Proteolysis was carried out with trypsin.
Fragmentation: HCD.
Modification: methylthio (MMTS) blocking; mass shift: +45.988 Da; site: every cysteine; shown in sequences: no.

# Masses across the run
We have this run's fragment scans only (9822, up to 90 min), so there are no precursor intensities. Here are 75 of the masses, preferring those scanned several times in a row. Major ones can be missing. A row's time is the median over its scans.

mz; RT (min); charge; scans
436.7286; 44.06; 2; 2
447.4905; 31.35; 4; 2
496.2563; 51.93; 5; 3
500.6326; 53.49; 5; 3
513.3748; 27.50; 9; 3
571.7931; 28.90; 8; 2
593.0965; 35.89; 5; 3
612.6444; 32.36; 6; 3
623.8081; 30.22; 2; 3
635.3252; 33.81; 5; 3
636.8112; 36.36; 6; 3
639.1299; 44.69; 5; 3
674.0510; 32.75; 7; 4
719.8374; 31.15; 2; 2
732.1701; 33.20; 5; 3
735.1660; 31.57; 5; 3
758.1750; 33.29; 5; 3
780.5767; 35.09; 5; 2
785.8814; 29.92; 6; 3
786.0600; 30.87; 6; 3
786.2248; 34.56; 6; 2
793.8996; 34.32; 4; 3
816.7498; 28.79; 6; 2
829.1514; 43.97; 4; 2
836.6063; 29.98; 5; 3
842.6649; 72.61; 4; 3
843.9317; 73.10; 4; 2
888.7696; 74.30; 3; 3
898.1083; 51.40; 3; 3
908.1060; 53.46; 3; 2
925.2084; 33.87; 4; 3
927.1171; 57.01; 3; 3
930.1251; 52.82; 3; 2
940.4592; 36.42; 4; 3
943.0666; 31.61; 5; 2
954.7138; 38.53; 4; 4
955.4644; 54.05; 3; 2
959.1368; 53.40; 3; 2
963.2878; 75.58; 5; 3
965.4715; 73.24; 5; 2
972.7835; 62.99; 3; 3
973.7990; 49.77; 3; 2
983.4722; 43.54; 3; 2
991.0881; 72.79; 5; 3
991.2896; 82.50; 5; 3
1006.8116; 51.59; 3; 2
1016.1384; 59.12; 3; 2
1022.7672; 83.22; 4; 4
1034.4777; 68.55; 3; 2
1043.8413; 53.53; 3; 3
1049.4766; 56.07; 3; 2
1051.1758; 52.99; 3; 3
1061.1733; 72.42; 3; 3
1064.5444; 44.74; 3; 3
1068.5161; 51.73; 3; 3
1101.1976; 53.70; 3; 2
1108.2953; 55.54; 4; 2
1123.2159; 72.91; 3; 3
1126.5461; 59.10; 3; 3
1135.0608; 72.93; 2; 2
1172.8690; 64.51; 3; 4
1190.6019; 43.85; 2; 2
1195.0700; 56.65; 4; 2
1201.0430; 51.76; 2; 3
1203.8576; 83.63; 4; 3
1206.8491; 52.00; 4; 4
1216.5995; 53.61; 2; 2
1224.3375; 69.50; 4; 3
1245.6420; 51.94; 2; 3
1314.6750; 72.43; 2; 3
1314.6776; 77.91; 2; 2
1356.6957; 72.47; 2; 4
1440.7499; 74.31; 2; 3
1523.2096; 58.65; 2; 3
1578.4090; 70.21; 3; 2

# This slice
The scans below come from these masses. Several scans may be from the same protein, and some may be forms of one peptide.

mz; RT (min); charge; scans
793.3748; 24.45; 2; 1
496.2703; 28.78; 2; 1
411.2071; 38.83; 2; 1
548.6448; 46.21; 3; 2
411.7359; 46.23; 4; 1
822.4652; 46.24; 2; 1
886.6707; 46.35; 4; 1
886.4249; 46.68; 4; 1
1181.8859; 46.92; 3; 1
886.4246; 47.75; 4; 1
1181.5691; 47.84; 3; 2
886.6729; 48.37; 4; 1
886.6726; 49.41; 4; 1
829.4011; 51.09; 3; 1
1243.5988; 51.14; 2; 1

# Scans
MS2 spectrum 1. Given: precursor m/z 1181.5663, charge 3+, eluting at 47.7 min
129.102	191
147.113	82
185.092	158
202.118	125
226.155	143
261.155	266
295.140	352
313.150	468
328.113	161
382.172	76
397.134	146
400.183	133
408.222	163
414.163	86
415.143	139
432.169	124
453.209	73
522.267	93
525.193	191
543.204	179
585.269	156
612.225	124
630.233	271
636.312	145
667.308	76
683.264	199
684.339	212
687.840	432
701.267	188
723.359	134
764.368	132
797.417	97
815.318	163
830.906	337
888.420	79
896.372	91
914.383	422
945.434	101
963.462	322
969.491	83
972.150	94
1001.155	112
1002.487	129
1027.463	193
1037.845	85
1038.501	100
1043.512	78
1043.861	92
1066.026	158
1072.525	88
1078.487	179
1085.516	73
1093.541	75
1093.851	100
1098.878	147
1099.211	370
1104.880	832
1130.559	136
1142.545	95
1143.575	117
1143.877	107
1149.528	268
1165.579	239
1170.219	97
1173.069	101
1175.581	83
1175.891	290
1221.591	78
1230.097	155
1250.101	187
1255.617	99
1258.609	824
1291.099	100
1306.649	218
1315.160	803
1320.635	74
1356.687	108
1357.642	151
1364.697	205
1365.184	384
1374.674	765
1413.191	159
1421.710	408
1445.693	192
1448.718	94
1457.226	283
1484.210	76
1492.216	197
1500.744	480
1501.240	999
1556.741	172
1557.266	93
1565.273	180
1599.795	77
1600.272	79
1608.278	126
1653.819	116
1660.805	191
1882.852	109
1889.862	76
First choice: DDPSQSANVLGEAQKLNDSQAPKADAQQNNFNK
Confidence in the match: secure
Next best: none close
Peak labels: 147.113 [y1 +K], 261.155 [y2 +N], 408.222 [y3 +F], 522.267 [y4 +N], 636.312 [y5 +N], 764.368 [y6 +Q], 963.462 [y8 +AQ], 1078.487 [y9 +D], 1149.528 [y10 +A], 1374.674 [y12 +PK], 687.840 [y12 2+], 1445.693 [y13 +A], 723.359 [y13 2+], 1660.805 [y15 +SQ], 830.906 [y15 2+], 888.420 [y16 2+ +D], 1889.862 [y17 +N], 945.434 [y17 2+], 1066.026 [y19 2+ +KL], 1165.579 [y21 2+ +AQ], 1230.097 [y22 2+ +E], 1258.609 [y23 2+ +G], 1315.160 [y24 2+ +L], 1364.697 [y25 2+ +V], 1421.710 [y26 2+ +N], 1457.226 [y27 2+ +A], 1500.744 [y28 2+ +S], 1608.278 [y30 2+ +SQ], 1072.525 [y30 3+], 1104.880 [y31 3+ +P], 328.113 [b3 +DDP], 415.143 [b4 +S], 543.204 [b5 +Q], 630.233 [b6 +S], 701.267 [b7 +A], 815.318 [b8 +N], 914.383 [b9 +V], 1027.463 [b10 +L], 1653.819 [b16], 1882.852 [b18 +ND], 129.102 [y1-H2O], 1356.687 [y12-H2O], 1357.642 [y12-NH3], 1556.741 [y14-NH3], 1221.591 [y22-NH3 2+], 1250.101 [y23-NH3 2+], 1306.649 [y24-NH3 2+], 1413.191 [y26-NH3 2+], 1448.718 [y27-NH3 2+], 1492.216 [y28-NH3 2+], 1599.795 [y30-NH3 2+], 397.134 [b4-H2O], 525.193 [b5-H2O], 612.225 [b6-H2O], 683.264 [b7-H2O], 896.372 [b9-H2O], 1175.891 [parent-NH3 3+], 185.092 [internal PS], 226.155 [internal PK], 295.140 [internal PSQ-H2O], 313.150 [internal PSQ], 400.183 [internal PSQS], 1501.240 [y28 2+ 13C]

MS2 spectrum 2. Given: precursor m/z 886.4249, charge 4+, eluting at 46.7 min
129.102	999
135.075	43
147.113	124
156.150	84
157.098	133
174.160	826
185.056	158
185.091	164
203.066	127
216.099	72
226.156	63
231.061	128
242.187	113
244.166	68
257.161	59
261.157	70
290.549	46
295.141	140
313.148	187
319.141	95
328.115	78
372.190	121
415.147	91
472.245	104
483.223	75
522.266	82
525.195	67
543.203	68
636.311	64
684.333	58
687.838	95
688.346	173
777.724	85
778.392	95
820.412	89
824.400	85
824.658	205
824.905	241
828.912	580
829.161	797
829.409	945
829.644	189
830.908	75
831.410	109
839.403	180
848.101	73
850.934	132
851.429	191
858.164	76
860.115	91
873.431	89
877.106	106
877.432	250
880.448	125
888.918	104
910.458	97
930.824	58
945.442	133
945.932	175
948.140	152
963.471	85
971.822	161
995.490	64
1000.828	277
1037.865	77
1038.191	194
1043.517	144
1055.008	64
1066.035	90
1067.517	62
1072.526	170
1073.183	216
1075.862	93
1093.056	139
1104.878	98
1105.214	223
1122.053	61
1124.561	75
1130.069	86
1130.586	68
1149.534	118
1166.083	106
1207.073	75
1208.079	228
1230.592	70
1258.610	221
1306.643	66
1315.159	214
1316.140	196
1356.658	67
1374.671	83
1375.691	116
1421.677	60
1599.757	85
Same neutral mass as scan 1, in a different charge state. The peaks in common include that scan's y12 2+, y15 2+, y17 2+, y19 2+, y23 2+, y24 2+, y30 3+ and y31 3+.
First choice: DDPSQSANVLGEAQKLNDSQAPKADAQQNNFNK
Confidence in the match: secure
Next best: none close
Peak labels: 147.113 [y1 +K], 261.157 [y2 +N], 522.266 [y4 +NF], 636.311 [y5 +N], 963.471 [y8 +AQQ], 1149.534 [y10 +AD], 1374.671 [y12 +PK], 687.838 [y12 2+], 830.908 [y15 2+ +SQA], 945.442 [y17 2+ +ND], 1066.035 [y19 2+ +KL], 1130.069 [y20 2+ +Q], 820.412 [y22 3+ +EA], 1258.610 [y23 2+ +G], 839.403 [y23 3+], 1315.159 [y24 2+ +L], 877.106 [y24 3+], 948.140 [y26 3+ +NV], 971.822 [y27 3+ +A], 1000.828 [y28 3+ +S], 1043.517 [y29 3+ +Q], 1072.526 [y30 3+ +S], 1104.878 [y31 3+ +P], 828.912 [y31 4+], 231.061 [b2 +DD], 328.115 [b3 +P], 415.147 [b4 +S], 543.203 [b5 +Q], 129.102 [y1-H2O], 1356.658 [y12-H2O], 778.392 [y14-H2O 2+], 1306.643 [y24-NH3 2+], 1599.757 [y30-NH3 2+], 525.195 [b5-H2O], 203.066 [a2], 295.141 [internal PSQ-H2O], 313.148 [internal PSQ], 372.190 [internal SANV], 829.161 [y31 4+ 13C], 829.409 [y31 4+ 13C2], 831.410 [y15 2+ 13C], 1105.214 [y31 3+ 13C]

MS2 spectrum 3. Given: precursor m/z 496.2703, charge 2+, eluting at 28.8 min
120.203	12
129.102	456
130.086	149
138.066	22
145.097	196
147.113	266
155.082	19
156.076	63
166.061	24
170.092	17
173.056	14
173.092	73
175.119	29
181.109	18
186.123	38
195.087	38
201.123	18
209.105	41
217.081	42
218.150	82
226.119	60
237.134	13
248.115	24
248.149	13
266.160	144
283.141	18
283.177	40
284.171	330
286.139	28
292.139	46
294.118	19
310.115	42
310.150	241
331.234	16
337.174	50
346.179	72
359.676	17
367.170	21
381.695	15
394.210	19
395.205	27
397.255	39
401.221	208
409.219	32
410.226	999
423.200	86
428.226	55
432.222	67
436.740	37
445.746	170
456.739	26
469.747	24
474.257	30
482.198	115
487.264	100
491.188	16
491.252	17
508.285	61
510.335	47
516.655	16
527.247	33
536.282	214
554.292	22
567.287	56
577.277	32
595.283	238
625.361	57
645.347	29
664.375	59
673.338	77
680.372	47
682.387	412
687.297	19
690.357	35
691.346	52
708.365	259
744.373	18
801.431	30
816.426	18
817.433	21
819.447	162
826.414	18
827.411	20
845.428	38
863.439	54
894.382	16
First choice: TAHGDIIHK
Confidence in the match: secure
Next best: none close
Peak labels: 147.113 [y1 +K], 284.171 [y2 +H], 397.255 [y3 +I], 510.335 [y4 +I], 625.361 [y5 +D], 682.387 [y6 +G], 819.447 [y7 +H], 410.226 [y7 2+], 445.746 [y8 2+ +A], 173.092 [b2 +TA], 310.150 [b3 +H], 367.170 [b4 +G], 482.198 [b5 +D], 595.283 [b6 +I], 708.365 [b7 +I], 845.428 [b8 +H], 129.102 [y1-H2O], 130.086 [y1-NH3], 266.160 [y2-H2O], 664.375 [y6-H2O], 801.431 [y7-H2O], 401.221 [y7-H2O 2+], 436.740 [y8-H2O 2+], 155.082 [b2-H2O], 292.139 [b3-H2O], 577.277 [b6-H2O], 690.357 [b7-H2O], 827.411 [b8-H2O], 145.097 [a2], 567.287 [a6], 680.372 [a7], 817.433 [a8], 487.264 [parent-H2O 2+], 173.056 [internal GD], 181.109 [internal AH-CO], 195.087 [internal HG], 209.105 [internal AH], 286.139 [internal GDI], 310.115 [internal HGD], 423.200 [internal HGDI]

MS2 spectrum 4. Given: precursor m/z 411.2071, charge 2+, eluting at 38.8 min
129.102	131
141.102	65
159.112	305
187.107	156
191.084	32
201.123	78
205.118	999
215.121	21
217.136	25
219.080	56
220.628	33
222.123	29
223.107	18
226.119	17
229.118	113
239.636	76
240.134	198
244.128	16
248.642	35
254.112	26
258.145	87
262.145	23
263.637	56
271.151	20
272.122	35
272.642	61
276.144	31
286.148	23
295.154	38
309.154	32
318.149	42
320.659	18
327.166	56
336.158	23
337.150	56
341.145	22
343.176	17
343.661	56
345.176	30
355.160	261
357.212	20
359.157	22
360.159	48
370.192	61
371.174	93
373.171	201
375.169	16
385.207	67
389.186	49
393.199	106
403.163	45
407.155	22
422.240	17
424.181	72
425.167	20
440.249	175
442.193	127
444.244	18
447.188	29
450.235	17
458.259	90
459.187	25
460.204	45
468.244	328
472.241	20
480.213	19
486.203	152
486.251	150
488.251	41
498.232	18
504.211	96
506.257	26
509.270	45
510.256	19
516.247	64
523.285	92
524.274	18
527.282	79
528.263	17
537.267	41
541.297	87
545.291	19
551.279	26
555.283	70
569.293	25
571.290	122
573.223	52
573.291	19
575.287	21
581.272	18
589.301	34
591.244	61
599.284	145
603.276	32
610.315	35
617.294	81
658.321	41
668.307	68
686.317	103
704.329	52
First choice: EKDIMSV
Confidence in the match: probable
Next best: none close
Peak labels: 205.118 [y2 +SV], 336.158 [y3 +M], 258.145 [b2 +EK], 373.171 [b3 +D], 486.251 [b4 +I], 617.294 [b5 +M], 309.154 [b5 2+], 704.329 [b6 +S], 187.107 [y2-H2O], 318.149 [y3-H2O], 240.134 [b2-H2O], 355.160 [b3-H2O], 468.244 [b4-H2O], 599.284 [b5-H2O], 686.317 [b6-H2O], 343.661 [b6-H2O 2+], 345.176 [a3], 458.259 [a4], 589.301 [a5], 191.084 [internal MS-CO], 201.123 [internal DI-CO], 219.080 [internal MS], 229.118 [internal DI], 244.128 [internal KD], 357.212 [internal KDI], 360.159 [internal DIM], 447.188 [internal DIMS], 488.251 [internal KDIM]

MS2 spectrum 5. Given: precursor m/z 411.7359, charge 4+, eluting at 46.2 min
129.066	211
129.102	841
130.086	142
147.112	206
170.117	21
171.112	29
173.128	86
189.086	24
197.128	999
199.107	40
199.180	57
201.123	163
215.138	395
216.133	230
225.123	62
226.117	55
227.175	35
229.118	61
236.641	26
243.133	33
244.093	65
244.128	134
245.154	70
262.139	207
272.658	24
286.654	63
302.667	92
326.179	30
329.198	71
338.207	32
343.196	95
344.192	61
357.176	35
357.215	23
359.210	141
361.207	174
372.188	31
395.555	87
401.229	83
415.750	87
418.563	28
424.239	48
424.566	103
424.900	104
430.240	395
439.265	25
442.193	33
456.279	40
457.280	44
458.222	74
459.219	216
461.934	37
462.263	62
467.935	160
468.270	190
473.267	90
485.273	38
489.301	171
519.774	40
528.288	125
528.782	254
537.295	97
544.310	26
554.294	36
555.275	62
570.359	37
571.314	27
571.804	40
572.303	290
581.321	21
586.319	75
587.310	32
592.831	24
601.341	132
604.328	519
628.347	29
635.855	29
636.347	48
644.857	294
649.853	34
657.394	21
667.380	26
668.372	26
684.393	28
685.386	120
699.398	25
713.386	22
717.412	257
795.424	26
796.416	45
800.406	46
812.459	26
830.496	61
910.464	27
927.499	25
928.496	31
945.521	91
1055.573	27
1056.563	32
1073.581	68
First choice: EILSKQDLLDKVDK
Confidence in the match: favoured
Next best: ELLSKQDLLDKVDK - outside chance
Peak labels, assuming the first: 147.112 [y1 +K], 262.139 [y2 +D], 361.207 [y3 +V], 489.301 [y4 +K], 245.154 [y4 2+], 604.328 [y5 +D], 302.667 [y5 2+], 717.412 [y6 +L], 359.210 [y6 2+], 830.496 [y7 +L], 415.750 [y7 2+], 945.521 [y8 +D], 473.267 [y8 2+], 1073.581 [y9 +Q], 537.295 [y9 2+], 601.341 [y10 2+ +K], 401.229 [y10 3+], 644.857 [y11 2+ +S], 430.240 [y11 3+], 467.935 [y12 3+ +L], 243.133 [b2 +EI], 699.398 [b6], 129.102 [y1-H2O], 130.086 [y1-NH3], 244.128 [y2-H2O], 343.196 [y3-H2O], 236.641 [y4-NH3 2+], 586.319 [y5-H2O], 928.496 [y8-NH3], 1055.573 [y9-H2O], 1056.563 [y9-NH3], 528.288 [y9-H2O 2+], 528.782 [y9-NH3 2+], 592.831 [y10-NH3 2+], 635.855 [y11-H2O 2+], 636.347 [y11-NH3 2+], 225.123 [b2-H2O], 338.207 [b3-H2O], 796.416 [b7-H2O], 215.138 [a2], 173.128 [internal LS-CO], 199.180 [internal IL-CO], 201.123 [internal LS], 216.133 [internal SK], 227.175 [internal IL], 229.118 [internal DL], 244.093 [internal QD], 326.179 [internal SKQ-H2O], 344.192 [internal SKQ], 357.176 [internal QDL], 372.188 [internal KQD], 456.279 [internal LDKV], 458.222 [internal DKVD], 459.219 [internal SKQD], 485.273 [internal KQDL], 468.270 [y12 3+ 13C]

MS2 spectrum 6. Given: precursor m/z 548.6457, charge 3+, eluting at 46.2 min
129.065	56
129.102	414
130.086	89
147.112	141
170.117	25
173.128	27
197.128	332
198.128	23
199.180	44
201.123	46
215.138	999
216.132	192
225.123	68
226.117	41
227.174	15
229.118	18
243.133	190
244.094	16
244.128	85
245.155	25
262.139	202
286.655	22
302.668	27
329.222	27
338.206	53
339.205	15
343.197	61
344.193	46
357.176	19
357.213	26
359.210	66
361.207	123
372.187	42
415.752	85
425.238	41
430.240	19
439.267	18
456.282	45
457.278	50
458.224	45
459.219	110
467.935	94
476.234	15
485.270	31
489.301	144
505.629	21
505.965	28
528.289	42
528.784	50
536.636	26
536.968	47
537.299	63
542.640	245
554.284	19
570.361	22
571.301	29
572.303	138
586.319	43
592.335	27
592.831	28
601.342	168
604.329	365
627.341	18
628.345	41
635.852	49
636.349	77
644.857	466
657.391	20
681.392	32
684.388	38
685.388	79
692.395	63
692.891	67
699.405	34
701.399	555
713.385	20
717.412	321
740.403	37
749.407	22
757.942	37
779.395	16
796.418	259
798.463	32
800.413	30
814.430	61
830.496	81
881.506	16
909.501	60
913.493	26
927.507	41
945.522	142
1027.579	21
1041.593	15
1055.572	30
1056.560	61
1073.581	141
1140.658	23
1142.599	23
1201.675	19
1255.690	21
First choice: EILSKQDLLDKVDK
Confidence in the match: favoured
Next best: ELLSKQDLLDKVDK - outside chance
Peak labels, assuming the first: 147.112 [y1 +K], 262.139 [y2 +D], 361.207 [y3 +V], 489.301 [y4 +K], 245.155 [y4 2+], 604.329 [y5 +D], 302.668 [y5 2+], 717.412 [y6 +L], 359.210 [y6 2+], 830.496 [y7 +L], 415.752 [y7 2+], 945.522 [y8 +D], 1073.581 [y9 +Q], 537.299 [y9 2+], 1201.675 [y10 +K], 601.342 [y10 2+], 644.857 [y11 2+ +S], 430.240 [y11 3+], 701.399 [y12 2+ +L], 467.935 [y12 3+], 757.942 [y13 2+ +I], 505.629 [y13 3+], 243.133 [b2 +EI], 699.405 [b6], 814.430 [b7 +D], 927.507 [b8 +L], 749.407 [b13 2+], 129.102 [y1-H2O], 130.086 [y1-NH3], 244.128 [y2-H2O], 343.197 [y3-H2O], 586.319 [y5-H2O], 1055.572 [y9-H2O], 1056.560 [y9-NH3], 528.289 [y9-H2O 2+], 528.784 [y9-NH3 2+], 592.335 [y10-H2O 2+], 592.831 [y10-NH3 2+], 635.852 [y11-H2O 2+], 636.349 [y11-NH3 2+], 692.395 [y12-H2O 2+], 692.891 [y12-NH3 2+], 225.123 [b2-H2O], 338.206 [b3-H2O], 425.238 [b4-H2O], 681.392 [b6-H2O], 796.418 [b7-H2O], 909.501 [b8-H2O], 740.403 [b13-H2O 2+], 215.138 [a2], 542.640 [parent-H2O 3+], 173.128 [internal LS-CO], 199.180 [internal IL-CO], 201.123 [internal LS], 216.132 [internal SK], 227.174 [internal IL], 229.118 [internal DL], 244.094 [internal QD], 344.193 [internal SKQ], 357.176 [internal QDL], 357.213 [internal LDK], 372.187 [internal KQD], 456.282 [internal LDKV], 457.278 [internal LSKQ], 458.224 [internal DKVD], 459.219 [internal SKQD], 485.270 [internal KQDL], 505.965 [y13 3+ 13C]

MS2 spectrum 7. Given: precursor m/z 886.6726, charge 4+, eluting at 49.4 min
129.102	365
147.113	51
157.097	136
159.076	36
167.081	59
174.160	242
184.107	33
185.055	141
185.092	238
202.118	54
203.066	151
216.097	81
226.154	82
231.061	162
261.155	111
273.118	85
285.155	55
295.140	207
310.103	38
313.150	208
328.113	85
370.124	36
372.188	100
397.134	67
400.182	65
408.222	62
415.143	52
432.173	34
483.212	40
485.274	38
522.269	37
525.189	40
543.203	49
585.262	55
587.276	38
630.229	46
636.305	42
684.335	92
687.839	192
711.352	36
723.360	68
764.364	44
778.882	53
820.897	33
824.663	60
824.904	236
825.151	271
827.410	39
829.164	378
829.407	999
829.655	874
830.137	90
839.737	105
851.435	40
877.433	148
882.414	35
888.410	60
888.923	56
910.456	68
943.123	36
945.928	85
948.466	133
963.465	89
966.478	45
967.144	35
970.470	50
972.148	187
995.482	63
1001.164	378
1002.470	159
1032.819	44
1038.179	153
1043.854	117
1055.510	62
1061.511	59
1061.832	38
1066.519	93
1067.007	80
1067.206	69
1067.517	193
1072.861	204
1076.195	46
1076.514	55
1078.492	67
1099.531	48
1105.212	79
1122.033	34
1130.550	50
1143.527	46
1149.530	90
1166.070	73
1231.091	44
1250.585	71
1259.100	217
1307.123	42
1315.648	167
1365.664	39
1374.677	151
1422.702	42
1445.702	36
Against scan 1, this peptide measures about 0.98 Da heavier. The peaks in common include scan 1's y8, y9, y10, y12, y12 2+, y13, y13 2+ and y16 2+. Shifted by that mass, divided by the ion's charge: scan 1's y17 2+ to 945.928, y19 2+ to 1066.519, y21 2+ to 1166.070, y23 2+ to 1259.100, y24 2+ to 1315.648.
First choice: DDPSQSANVLGEAQKLN(+0.98)DSQAPKADAQQNNFNK
Confidence in the match: favoured
Next best: DDPSQSANVLGEAQKLNDSQ(+0.98)APKADAQQNNFNK - outside chance
Peak labels, assuming the first: 147.113 [y1 +K], 261.155 [y2 +N], 408.222 [y3 +F], 522.269 [y4 +N], 636.305 [y5 +N], 764.364 [y6 +Q], 963.465 [y8 +AQ], 1078.492 [y9 +D], 1149.530 [y10 +A], 1374.677 [y12 +PK], 687.839 [y12 2+], 1445.702 [y13 +A], 723.360 [y13 2+], 888.410 [y16 2+ +DSQ], 945.928 [y17 2+ +N(+0.98)], 1002.470 [y18 2+ +L], 1066.519 [y19 2+ +K], 711.352 [y19 3+], 1130.550 [y20 2+ +Q], 1166.070 [y21 2+ +A], 1259.100 [y23 2+ +GE], 839.737 [y23 3+], 1315.648 [y24 2+ +L], 877.433 [y24 3+], 910.456 [y25 3+ +V], 948.466 [y26 3+ +N], 972.148 [y27 3+ +A], 1001.164 [y28 3+ +S], 1043.854 [y29 3+ +Q], 1072.861 [y30 3+ +S], 1105.212 [y31 3+ +P], 231.061 [b2 +DD], 328.113 [b3 +P], 415.143 [b4 +S], 543.203 [b5 +Q], 630.229 [b6 +S], 827.410 [b16 2+], 129.102 [y1-H2O], 778.882 [y14-NH3 2+], 1122.033 [y20-NH3 2+], 1250.585 [y23-NH3 2+], 1307.123 [y24-NH3 2+], 310.103 [b3-H2O], 397.134 [b4-H2O], 525.189 [b5-H2O], 203.066 [a2], 882.414 [parent-NH3 4+], 273.118 [internal SAN], 285.155 [internal ANV], 295.140 [internal PSQ-H2O], 313.150 [internal PSQ], 372.188 [internal SANV], 400.182 [internal PSQS], 485.274 [internal QKLN(+0.98)], 585.262 [internal PSQSAN]

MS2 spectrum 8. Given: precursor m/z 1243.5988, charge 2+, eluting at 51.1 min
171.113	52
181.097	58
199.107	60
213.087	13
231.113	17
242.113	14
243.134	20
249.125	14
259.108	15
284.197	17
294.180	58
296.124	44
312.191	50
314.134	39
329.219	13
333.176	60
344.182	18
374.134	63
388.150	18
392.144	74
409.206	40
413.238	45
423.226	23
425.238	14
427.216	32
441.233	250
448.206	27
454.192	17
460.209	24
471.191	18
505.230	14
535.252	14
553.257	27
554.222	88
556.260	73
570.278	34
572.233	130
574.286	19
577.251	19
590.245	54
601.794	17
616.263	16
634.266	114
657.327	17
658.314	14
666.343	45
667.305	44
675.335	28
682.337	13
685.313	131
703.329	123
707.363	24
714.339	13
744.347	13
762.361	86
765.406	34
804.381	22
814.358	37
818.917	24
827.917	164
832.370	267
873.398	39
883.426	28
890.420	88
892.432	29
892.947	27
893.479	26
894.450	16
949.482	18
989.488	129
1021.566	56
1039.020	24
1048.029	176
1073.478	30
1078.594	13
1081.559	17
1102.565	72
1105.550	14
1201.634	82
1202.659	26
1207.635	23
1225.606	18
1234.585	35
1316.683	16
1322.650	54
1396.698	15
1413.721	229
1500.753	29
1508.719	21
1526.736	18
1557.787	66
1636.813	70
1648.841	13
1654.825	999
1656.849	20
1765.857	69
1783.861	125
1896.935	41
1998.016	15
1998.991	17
First choice: EFDPTLEPGSPDVIVQKGEDGEK
Confidence in the match: secure
Next best: none close
Peak labels: 333.176 [y3 +GEK], 448.206 [y4 +D], 577.251 [y5 +E], 634.266 [y6 +G], 762.361 [y7 +K], 890.420 [y8 +Q], 989.488 [y9 +V], 1102.565 [y10 +I], 1201.634 [y11 +V], 1413.721 [y13 +PD], 707.363 [y13 2+], 1500.753 [y14 +S], 1654.825 [y16 +PG], 827.917 [y16 2+], 1783.861 [y17 +E], 892.432 [y17 2+], 1896.935 [y18 +L], 1998.016 [y19 +T], 1048.029 [y20 2+ +P], 1105.550 [y21 2+ +D], 392.144 [b3 +EFD], 590.245 [b5 +PT], 703.329 [b6 +L], 832.370 [b7 +E], 1073.478 [b10 +PGS], 744.347 [y7-H2O], 873.398 [y8-NH3], 1396.698 [y13-NH3], 1636.813 [y16-H2O], 818.917 [y16-H2O 2+], 1765.857 [y17-H2O], 883.426 [y17-H2O 2+], 1039.020 [y20-H2O 2+], 259.108 [b2-H2O], 374.134 [b3-H2O], 471.191 [b4-H2O], 572.233 [b5-H2O], 685.313 [b6-H2O], 814.358 [b7-H2O], 249.125 [a2], 675.335 [a6], 804.381 [a7], 1234.585 [parent-H2O 2+], 171.113 [internal PT-CO], 181.097 [internal PT-H2O], 199.107 [internal PT], 213.087 [internal DP], 242.113 [internal PGS], 243.134 [internal LE], 294.180 [internal PTL-H2O], 296.124 [internal DPT-H2O], 312.191 [internal PTL], 314.134 [internal DPT], 344.182 [internal TLE], 425.238 [internal PDVI], 427.216 [internal DPTL], 441.233 [internal PTLE], 454.192 [internal PGSPD], 553.257 [internal PGSPDV]

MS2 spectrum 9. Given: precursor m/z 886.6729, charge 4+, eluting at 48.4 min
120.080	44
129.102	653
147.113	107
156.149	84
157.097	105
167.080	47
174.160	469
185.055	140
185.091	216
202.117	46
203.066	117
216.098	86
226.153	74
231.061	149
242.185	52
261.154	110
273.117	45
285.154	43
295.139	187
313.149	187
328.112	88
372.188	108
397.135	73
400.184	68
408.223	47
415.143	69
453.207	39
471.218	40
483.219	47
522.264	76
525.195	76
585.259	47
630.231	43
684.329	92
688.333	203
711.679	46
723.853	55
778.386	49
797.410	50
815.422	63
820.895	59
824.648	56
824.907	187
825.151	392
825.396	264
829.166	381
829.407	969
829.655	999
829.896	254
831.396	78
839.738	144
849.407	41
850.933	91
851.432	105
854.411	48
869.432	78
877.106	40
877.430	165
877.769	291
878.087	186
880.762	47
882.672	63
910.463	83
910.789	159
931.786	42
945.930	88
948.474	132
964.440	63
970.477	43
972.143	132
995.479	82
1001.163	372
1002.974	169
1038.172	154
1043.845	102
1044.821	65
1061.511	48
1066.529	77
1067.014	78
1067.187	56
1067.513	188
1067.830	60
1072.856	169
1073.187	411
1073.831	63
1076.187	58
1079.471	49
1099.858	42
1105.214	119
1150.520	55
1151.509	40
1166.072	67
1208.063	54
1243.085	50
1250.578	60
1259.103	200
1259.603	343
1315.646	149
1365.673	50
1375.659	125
First choice: DDPSQSANVLGEAQKLNDSQAPKADAQQN(+0.98)NFNK
Confidence in the match: uncertain
Next best: DDPSQSANVLGEAQKLNDSQAPKADAQ(+0.98)QNNFNK - outside chance; DDPSQSANVLGEAQKLNDSQAPKADAQQ(+0.98)NNFNK - outside chance; DDPSQSANVLGEAQKLNDSQAPKADAQQNN(+0.98)FNK - outside chance
Peak labels, assuming the first: 147.113 [y1 +K], 261.154 [y2 +N], 408.223 [y3 +F], 522.264 [y4 +N], 964.440 [y8], 1079.471 [y9 +D], 1150.520 [y10 +A], 1375.659 [y12 +PK], 688.333 [y12 2+], 723.853 [y13 2+ +A], 831.396 [y15 2+ +SQ], 945.930 [y17 2+ +ND], 1066.529 [y19 2+ +KL], 1166.072 [y21 2+ +AQ], 1259.103 [y23 2+ +GE], 839.738 [y23 3+], 1315.646 [y24 2+ +L], 877.430 [y24 3+], 910.463 [y25 3+ +V], 948.474 [y26 3+ +N], 972.143 [y27 3+ +A], 1001.163 [y28 3+ +S], 1043.845 [y29 3+ +Q], 1072.856 [y30 3+ +S], 1105.214 [y31 3+ +P], 231.061 [b2 +DD], 328.112 [b3 +P], 415.143 [b4 +S], 630.231 [b6 +QS], 129.102 [y1-H2O], 1250.578 [y23-NH3 2+], 397.135 [b4-H2O], 525.195 [b5-H2O], 203.066 [a2], 273.117 [internal SAN], 285.154 [internal ANV], 295.139 [internal PSQ-H2O], 313.149 [internal PSQ], 372.188 [internal SANV], 400.184 [internal PSQS], 471.218 [internal PSQSA], 585.259 [internal PSQSAN], 120.080 [Imm-F], 877.769 [y24 3+ 13C], 1073.187 [y30 3+ 13C], 1259.603 [y23 2+ 13C]

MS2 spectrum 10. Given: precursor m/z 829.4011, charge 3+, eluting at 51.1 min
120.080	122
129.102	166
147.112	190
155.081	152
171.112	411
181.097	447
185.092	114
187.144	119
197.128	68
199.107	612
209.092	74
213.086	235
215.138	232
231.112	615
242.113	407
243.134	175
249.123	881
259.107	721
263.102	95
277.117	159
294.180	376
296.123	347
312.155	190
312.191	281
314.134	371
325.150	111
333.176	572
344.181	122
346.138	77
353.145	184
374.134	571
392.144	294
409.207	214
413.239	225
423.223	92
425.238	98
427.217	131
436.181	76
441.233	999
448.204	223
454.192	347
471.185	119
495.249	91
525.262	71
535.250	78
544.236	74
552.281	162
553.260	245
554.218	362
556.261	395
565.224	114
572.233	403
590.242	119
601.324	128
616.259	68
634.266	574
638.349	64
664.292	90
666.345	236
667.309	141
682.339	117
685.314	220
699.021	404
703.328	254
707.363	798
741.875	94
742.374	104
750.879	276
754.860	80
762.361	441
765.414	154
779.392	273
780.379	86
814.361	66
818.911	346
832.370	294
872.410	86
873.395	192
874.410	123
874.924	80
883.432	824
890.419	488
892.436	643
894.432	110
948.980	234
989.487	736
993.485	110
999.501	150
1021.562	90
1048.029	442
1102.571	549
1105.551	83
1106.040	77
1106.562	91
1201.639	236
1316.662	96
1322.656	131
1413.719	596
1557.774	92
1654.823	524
Same neutral mass as scan 8, at another charge and at about the same time. Shared peaks include that scan's y10, y11, y13, y13 2+, y16, y17 2+, y20 2+ and y21 2+.
First choice: EFDPTLEPGSPDVIVQKGEDGEK
Confidence in the match: secure
Next best: none close
Peak labels: 147.112 [y1 +K], 333.176 [y3 +GE], 448.204 [y4 +D], 634.266 [y6 +GE], 762.361 [y7 +K], 890.419 [y8 +Q], 989.487 [y9 +V], 495.249 [y9 2+], 1102.571 [y10 +I], 1201.639 [y11 +V], 601.324 [y11 2+], 1316.662 [y12 +D], 1413.719 [y13 +P], 707.363 [y13 2+], 750.879 [y14 2+ +S], 1557.774 [y15 +G], 779.392 [y15 2+], 1654.823 [y16 +P], 892.436 [y17 2+ +E], 948.980 [y18 2+ +L], 999.501 [y19 2+ +T], 1048.029 [y20 2+ +P], 699.021 [y20 3+], 1105.551 [y21 2+ +D], 277.117 [b2 +EF], 392.144 [b3 +D], 590.242 [b5 +PT], 703.328 [b6 +L], 832.370 [b7 +E], 129.102 [y1-H2O], 616.259 [y6-H2O], 872.410 [y8-H2O], 873.395 [y8-NH3], 741.875 [y14-H2O 2+], 818.911 [y16-H2O 2+], 883.432 [y17-H2O 2+], 259.107 [b2-H2O], 374.134 [b3-H2O], 471.185 [b4-H2O], 572.233 [b5-H2O], 685.314 [b6-H2O], 814.361 [b7-H2O], 249.123 [a2], 155.081 [internal PG], 171.112 [internal PT-CO], 181.097 [internal PT-H2O], 185.092 [internal SP], 187.144 [internal TL-CO], 197.128 [internal TL-H2O], 199.107 [internal PT], 213.086 [internal DP], 215.138 [internal TL], 242.113 [internal PGS], 243.134 [internal LE], 263.102 [internal FD], 294.180 [internal PTL-H2O], 296.123 [internal DPT-H2O], 312.155 [internal PDV], 312.191 [internal PTL], 314.134 [internal DPT], 344.181 [internal TLE], 425.238 [internal PDVI], 427.217 [internal DPTL], 441.233 [internal PTLE], 454.192 [internal PGSPD], 553.260 [internal PGSPDV], 120.080 [Imm-F], 742.374 [y14-H2O 2+ 13C]

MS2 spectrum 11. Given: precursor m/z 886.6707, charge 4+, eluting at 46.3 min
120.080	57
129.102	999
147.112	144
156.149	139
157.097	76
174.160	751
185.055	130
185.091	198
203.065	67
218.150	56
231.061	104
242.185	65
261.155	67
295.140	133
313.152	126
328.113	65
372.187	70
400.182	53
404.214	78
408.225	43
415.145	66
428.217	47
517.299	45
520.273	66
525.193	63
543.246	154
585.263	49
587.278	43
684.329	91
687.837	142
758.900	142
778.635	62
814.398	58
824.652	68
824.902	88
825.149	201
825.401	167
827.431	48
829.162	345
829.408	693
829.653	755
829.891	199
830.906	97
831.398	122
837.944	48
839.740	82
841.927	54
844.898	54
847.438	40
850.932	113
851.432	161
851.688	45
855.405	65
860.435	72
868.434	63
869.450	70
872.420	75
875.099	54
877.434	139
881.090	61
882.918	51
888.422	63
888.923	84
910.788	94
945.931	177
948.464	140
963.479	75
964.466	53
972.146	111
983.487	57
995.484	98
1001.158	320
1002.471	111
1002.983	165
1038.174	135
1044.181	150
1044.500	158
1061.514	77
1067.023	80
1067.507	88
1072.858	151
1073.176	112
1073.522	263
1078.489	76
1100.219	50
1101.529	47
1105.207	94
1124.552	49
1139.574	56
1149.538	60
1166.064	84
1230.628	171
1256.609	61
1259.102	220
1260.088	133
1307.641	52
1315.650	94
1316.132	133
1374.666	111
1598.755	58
Compared with scan 1, this peptide measures about 0.98 Da heavier. Recurring here: scan 1's y3, y8, y9, y10, y12, y12 2+, y15 2+ and y16 2+. Moved by the same mass, divided by the ion's charge: scan 1's y17 2+ to 945.931, y21 2+ to 1166.064, y23 2+ to 1259.102, y24 2+ to 1315.650, y30 3+ to 1072.858.
First choice: DDPSQSANVLGEAQKLN(+0.98)DSQAPKADAQQNNFNK
Confidence in the match: favoured
Next best: DDPSQSANVLGEAQKLNDSQ(+0.98)APKADAQQNNFNK - outside chance
Peak labels, assuming the first: 147.112 [y1 +K], 261.155 [y2 +N], 408.225 [y3 +F], 963.479 [y8], 1078.489 [y9 +D], 1149.538 [y10 +A], 1374.666 [y12 +PK], 687.837 [y12 2+], 830.906 [y15 2+ +SQA], 888.422 [y16 2+ +D], 945.931 [y17 2+ +N(+0.98)], 1002.471 [y18 2+ +L], 1166.064 [y21 2+ +AQK], 1259.102 [y23 2+ +GE], 839.740 [y23 3+], 1315.650 [y24 2+ +L], 877.434 [y24 3+], 948.464 [y26 3+ +NV], 972.146 [y27 3+ +A], 1001.158 [y28 3+ +S], 1072.858 [y30 3+ +SQ], 1105.207 [y31 3+ +P], 231.061 [b2 +DD], 328.113 [b3 +P], 415.145 [b4 +S], 129.102 [y1-H2O], 525.193 [b5-H2O], 203.065 [a2], 295.140 [internal PSQ-H2O], 313.152 [internal PSQ], 372.187 [internal SANV], 400.182 [internal PSQS], 585.263 [internal PSQSAN], 120.080 [Imm-F], 888.923 [y16 2+ 13C]

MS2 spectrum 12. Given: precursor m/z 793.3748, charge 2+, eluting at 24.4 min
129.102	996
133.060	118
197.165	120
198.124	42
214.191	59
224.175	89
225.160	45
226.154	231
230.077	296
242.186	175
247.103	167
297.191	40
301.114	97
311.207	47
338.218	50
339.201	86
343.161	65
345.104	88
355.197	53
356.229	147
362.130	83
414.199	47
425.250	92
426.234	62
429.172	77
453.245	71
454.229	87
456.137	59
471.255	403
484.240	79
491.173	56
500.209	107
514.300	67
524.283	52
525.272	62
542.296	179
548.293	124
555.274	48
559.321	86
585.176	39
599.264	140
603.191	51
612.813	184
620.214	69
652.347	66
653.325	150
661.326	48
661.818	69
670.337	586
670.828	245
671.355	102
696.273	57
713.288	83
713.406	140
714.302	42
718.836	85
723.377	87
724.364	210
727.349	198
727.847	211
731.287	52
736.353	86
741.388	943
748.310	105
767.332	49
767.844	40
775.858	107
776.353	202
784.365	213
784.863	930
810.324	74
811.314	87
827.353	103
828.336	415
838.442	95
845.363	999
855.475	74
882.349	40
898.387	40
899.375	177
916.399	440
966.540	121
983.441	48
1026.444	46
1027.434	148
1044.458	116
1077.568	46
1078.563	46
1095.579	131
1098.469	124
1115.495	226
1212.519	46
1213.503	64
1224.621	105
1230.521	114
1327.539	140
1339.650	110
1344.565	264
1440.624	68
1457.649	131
First choice: KLNDAQAPKEEDNN
Confidence in the match: secure
Next best: none close
Peak labels: 133.060 [y1 +N], 247.103 [y2 +N], 362.130 [y3 +D], 491.173 [y4 +E], 620.214 [y5 +E], 748.310 [y6 +K], 845.363 [y7 +P], 916.399 [y8 +A], 1044.458 [y9 +Q], 1115.495 [y10 +A], 1230.521 [y11 +D], 1344.565 [y12 +N], 1457.649 [y13 +L], 242.186 [b2 +KL], 356.229 [b3 +N], 471.255 [b4 +D], 542.296 [b5 +A], 741.388 [b7 +QA], 838.442 [b8 +P], 966.540 [b9 +K], 1095.579 [b10 +E], 548.293 [b10 2+], 1224.621 [b11 +E], 612.813 [b11 2+], 1339.650 [b12 +D], 727.349 [b13 2+ +N], 230.077 [y2-NH3], 345.104 [y3-NH3], 603.191 [y5-NH3], 731.287 [y6-NH3], 827.353 [y7-H2O], 828.336 [y7-NH3], 898.387 [y8-H2O], 899.375 [y8-NH3], 1026.444 [y9-H2O], 1027.434 [y9-NH3], 1098.469 [y10-NH3], 1212.519 [y11-H2O], 1213.503 [y11-NH3], 1327.539 [y12-NH3], 1440.624 [y13-NH3], 224.175 [b2-H2O], 225.160 [b2-NH3], 338.218 [b3-H2O], 339.201 [b3-NH3], 453.245 [b4-H2O], 454.229 [b4-NH3], 524.283 [b5-H2O], 652.347 [b6-H2O], 653.325 [b6-NH3], 723.377 [b7-H2O], 724.364 [b7-NH3], 1077.568 [b10-H2O], 661.326 [b12-H2O 2+], 661.818 [b12-NH3 2+], 718.836 [b13-NH3 2+], 214.191 [a2], 514.300 [a5], 784.365 [parent-H2O 2+], 784.863 [parent-NH3 2+], 226.154 [internal PK], 297.191 [internal APK], 301.114 [internal NDA], 343.161 [internal LND], 355.197 [internal PKE], 414.199 [internal LNDA], 425.250 [internal QAPK], 426.234 [internal APKE], 429.172 [internal NDAQ], 484.240 [internal PKEE], 599.264 [internal PKEED], 727.847 [b13 2+ 13C], 1078.563 [b10-H2O 13C]

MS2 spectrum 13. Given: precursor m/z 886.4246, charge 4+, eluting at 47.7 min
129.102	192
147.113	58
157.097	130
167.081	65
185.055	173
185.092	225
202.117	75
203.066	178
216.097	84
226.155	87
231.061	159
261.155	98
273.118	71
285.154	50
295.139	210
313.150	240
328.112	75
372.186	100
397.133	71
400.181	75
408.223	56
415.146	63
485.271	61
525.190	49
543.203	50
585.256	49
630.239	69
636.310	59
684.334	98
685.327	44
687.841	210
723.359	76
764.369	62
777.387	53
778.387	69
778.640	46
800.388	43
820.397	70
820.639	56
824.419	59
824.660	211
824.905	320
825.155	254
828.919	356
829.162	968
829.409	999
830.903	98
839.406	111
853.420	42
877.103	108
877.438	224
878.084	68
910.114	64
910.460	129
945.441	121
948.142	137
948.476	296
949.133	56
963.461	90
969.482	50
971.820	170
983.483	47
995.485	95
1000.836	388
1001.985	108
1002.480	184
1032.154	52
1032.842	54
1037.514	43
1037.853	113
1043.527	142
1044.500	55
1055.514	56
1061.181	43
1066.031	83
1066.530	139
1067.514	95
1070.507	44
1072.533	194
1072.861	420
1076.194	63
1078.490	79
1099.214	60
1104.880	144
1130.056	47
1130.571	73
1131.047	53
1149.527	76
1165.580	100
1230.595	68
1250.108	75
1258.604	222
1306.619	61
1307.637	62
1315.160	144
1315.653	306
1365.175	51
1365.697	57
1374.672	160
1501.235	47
Same precursor as scan 2. Recurring here: scan 2's y24 2+, y24 3+, y26 3+, y27 3+, y28 3+, y29 3+, y30 3+ and y31 3+.
First choice: DDPSQSANVLGEAQKLNDSQAPKADAQQNNFNK
Confidence in the match: secure
Next best: none close
Peak labels: 147.113 [y1 +K], 261.155 [y2 +N], 408.223 [y3 +F], 636.310 [y5 +NN], 764.369 [y6 +Q], 963.461 [y8 +AQ], 1078.490 [y9 +D], 1149.527 [y10 +A], 1374.672 [y12 +PK], 687.841 [y12 2+], 723.359 [y13 2+ +A], 830.903 [y15 2+ +SQ], 945.441 [y17 2+ +ND], 1001.985 [y18 2+ +L], 1066.031 [y19 2+ +K], 1130.056 [y20 2+ +Q], 1165.580 [y21 2+ +A], 777.387 [y21 3+], 820.397 [y22 3+ +E], 1258.604 [y23 2+ +G], 839.406 [y23 3+], 1315.160 [y24 2+ +L], 877.103 [y24 3+], 910.114 [y25 3+ +V], 948.142 [y26 3+ +N], 971.820 [y27 3+ +A], 1000.836 [y28 3+ +S], 1043.527 [y29 3+ +Q], 1072.533 [y30 3+ +S], 1104.880 [y31 3+ +P], 231.061 [b2 +DD], 328.112 [b3 +P], 415.146 [b4 +S], 543.203 [b5 +Q], 630.239 [b6 +S], 129.102 [y1-H2O], 778.387 [y14-H2O 2+], 1250.108 [y23-NH3 2+], 1306.619 [y24-NH3 2+], 397.133 [b4-H2O], 525.190 [b5-H2O], 203.066 [a2], 273.118 [internal SAN], 285.154 [internal ANV], 295.139 [internal PSQ-H2O], 313.150 [internal PSQ], 372.186 [internal SANV], 400.181 [internal PSQS], 877.438 [y24 3+ 13C], 948.476 [y26 3+ 13C], 1002.480 [y18 2+ 13C], 1066.530 [y19 2+ 13C], 1072.861 [y30 3+ 13C], 1315.653 [y24 2+ 13C]

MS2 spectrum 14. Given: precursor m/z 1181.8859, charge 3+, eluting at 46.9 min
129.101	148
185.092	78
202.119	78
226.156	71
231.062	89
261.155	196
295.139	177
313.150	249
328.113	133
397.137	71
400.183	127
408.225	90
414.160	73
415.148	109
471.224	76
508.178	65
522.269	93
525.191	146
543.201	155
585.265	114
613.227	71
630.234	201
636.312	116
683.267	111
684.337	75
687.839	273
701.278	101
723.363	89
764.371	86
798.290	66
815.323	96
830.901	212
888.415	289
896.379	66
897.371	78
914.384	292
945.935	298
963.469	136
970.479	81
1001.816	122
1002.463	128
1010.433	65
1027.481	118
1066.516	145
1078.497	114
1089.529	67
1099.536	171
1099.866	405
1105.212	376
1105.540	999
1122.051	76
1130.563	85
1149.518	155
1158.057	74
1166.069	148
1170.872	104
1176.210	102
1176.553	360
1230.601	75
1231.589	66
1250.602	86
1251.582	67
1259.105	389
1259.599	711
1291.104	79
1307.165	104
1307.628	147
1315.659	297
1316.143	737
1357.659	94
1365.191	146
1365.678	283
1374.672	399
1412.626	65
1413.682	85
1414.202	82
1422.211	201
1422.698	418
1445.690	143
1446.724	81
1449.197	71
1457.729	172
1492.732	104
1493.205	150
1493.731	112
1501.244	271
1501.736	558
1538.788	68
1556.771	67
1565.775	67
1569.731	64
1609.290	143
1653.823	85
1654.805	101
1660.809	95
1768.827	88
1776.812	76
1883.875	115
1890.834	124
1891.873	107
Relative to scan 1, this peptide measures about 0.96 Da heavier. Shared peaks include that scan's y10, y12, y12 2+, y13, y13 2+, y15, y15 2+ and y16 2+. Moved by the same mass, divided by the ion's charge: scan 1's y17 to 1890.834, y17 2+ to 945.935, y19 2+ to 1066.516, y21 2+ to 1166.069, y22 2+ to 1230.601.
First choice: DDPSQSANVLGEAQKLN(+0.98)DSQAPKADAQQNNFNK
Confidence in the match: secure
Next best: none close
Peak labels: 261.155 [y2 +NK], 408.225 [y3 +F], 522.269 [y4 +N], 636.312 [y5 +N], 764.371 [y6 +Q], 963.469 [y8 +AQ], 1078.497 [y9 +D], 1149.518 [y10 +A], 1374.672 [y12 +PK], 687.839 [y12 2+], 1445.690 [y13 +A], 723.363 [y13 2+], 1660.809 [y15 +SQ], 830.901 [y15 2+], 888.415 [y16 2+ +D], 1890.834 [y17 +N(+0.98)], 945.935 [y17 2+], 1002.463 [y18 2+ +L], 1066.516 [y19 2+ +K], 1130.563 [y20 2+ +Q], 1166.069 [y21 2+ +A], 1230.601 [y22 2+ +E], 1259.105 [y23 2+ +G], 1315.659 [y24 2+ +L], 1365.191 [y25 2+ +V], 1422.211 [y26 2+ +N], 1457.729 [y27 2+ +A], 1501.244 [y28 2+ +S], 1105.212 [y31 3+ +PSQ], 231.062 [b2 +DD], 328.113 [b3 +P], 415.148 [b4 +S], 543.201 [b5 +Q], 630.234 [b6 +S], 701.278 [b7 +A], 815.323 [b8 +N], 914.384 [b9 +V], 1027.481 [b10 +L], 1412.626 [b14], 1653.823 [b16 +KL], 1768.827 [b17 +N(+0.98)], 1883.875 [b18 +D], 1291.104 [b25 2+], 129.101 [y1-H2O], 1259.599 [y11-H2O], 1357.659 [y12-NH3], 1556.771 [y14-NH3], 1122.051 [y20-NH3 2+], 1250.602 [y23-NH3 2+], 1413.682 [y26-NH3 2+], 1449.197 [y27-NH3 2+], 1492.732 [y28-NH3 2+], 397.137 [b4-H2O], 525.191 [b5-H2O], 683.267 [b7-H2O], 798.290 [b8-NH3], 896.379 [b9-H2O], 897.371 [b9-NH3], 1010.433 [b10-NH3], 1176.210 [parent-NH3 3+], 185.092 [internal PS], 226.156 [internal PK], 295.139 [internal PSQ-H2O], 313.150 [internal PSQ], 400.183 [internal PSQS], 471.224 [internal PSQSA], 585.265 [internal PSQSAN], 1105.540 [y31 3+ 13C], 1176.553 [parent-NH3 3+ 13C], 1501.736 [y28 2+ 13C]

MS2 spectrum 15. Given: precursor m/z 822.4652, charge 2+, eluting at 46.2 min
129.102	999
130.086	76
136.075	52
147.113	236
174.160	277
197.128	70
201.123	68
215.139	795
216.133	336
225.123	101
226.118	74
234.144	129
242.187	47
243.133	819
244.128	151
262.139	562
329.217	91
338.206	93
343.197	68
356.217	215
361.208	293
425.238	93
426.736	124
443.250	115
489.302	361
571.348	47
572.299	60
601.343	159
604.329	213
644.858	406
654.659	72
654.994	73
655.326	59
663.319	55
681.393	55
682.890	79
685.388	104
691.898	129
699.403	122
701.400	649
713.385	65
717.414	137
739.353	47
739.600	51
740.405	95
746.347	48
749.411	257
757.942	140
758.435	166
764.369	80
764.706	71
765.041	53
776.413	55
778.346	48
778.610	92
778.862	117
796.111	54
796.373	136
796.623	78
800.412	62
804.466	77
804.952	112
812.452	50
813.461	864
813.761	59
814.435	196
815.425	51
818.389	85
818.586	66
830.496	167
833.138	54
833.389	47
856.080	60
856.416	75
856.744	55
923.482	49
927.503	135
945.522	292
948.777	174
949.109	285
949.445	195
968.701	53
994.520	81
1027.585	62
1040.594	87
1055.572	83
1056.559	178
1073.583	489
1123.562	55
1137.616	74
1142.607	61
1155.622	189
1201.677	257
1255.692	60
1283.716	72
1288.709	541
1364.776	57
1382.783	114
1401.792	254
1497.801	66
First choice: EILSKQDLLDKVDK
Confidence in the match: favoured
Next best: ELLSKQDLLDKVDK - outside chance
Peak labels, assuming the first: 147.113 [y1 +K], 262.139 [y2 +D], 361.208 [y3 +V], 489.302 [y4 +K], 604.329 [y5 +D], 717.414 [y6 +L], 830.496 [y7 +L], 945.522 [y8 +D], 1073.583 [y9 +Q], 1201.677 [y10 +K], 601.343 [y10 2+], 1288.709 [y11 +S], 644.858 [y11 2+], 1401.792 [y12 +L], 701.400 [y12 2+], 757.942 [y13 2+ +I], 243.133 [b2 +EI], 356.217 [b3 +L], 443.250 [b4 +S], 571.348 [b5 +K], 699.403 [b6 +Q], 814.435 [b7 +D], 1040.594 [b9 +LL], 1155.622 [b10 +D], 1283.716 [b11 +K], 1382.783 [b12 +V], 691.898 [b12 2+], 1497.801 [b13 +D], 749.411 [b13 2+], 129.102 [y1-H2O], 130.086 [y1-NH3], 244.128 [y2-H2O], 343.197 [y3-H2O], 1055.572 [y9-H2O], 1056.559 [y9-NH3], 225.123 [b2-H2O], 338.206 [b3-H2O], 425.238 [b4-H2O], 681.393 [b6-H2O], 1137.616 [b10-H2O], 1364.776 [b12-H2O], 682.890 [b12-H2O 2+], 740.405 [b13-H2O 2+], 215.139 [a2], 813.461 [parent-H2O 2+], 201.123 [internal LS], 216.133 [internal SK], 329.217 [internal LSK]

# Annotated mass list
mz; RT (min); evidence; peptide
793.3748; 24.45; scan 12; KLNDAQAPKEEDNN
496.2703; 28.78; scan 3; TAHGDIIHK
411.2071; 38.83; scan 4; EKDIMSV
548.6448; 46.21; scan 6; EILSKQDLLDKVDK (I or L uncertain)
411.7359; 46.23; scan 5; EILSKQDLLDKVDK (I or L uncertain)
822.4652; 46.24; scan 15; EILSKQDLLDKVDK (I or L uncertain)
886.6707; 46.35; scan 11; DDPSQSANVLGEAQKLN(+0.98)DSQAPKADAQQNNFNK (site uncertain)
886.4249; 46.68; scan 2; DDPSQSANVLGEAQKLNDSQAPKADAQQNNFNK
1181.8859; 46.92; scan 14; DDPSQSANVLGEAQKLN(+0.98)DSQAPKADAQQNNFNK
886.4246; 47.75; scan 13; DDPSQSANVLGEAQKLNDSQAPKADAQQNNFNK
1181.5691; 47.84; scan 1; DDPSQSANVLGEAQKLNDSQAPKADAQQNNFNK
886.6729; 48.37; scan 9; DDPSQSANVLGEAQKLNDSQAPKADAQQN(+0.98)NFNK (site uncertain)
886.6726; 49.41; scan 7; DDPSQSANVLGEAQKLN(+0.98)DSQAPKADAQQNNFNK (site uncertain)
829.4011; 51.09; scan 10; EFDPTLEPGSPDVIVQKGEDGEK
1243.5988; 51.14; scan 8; EFDPTLEPGSPDVIVQKGEDGEK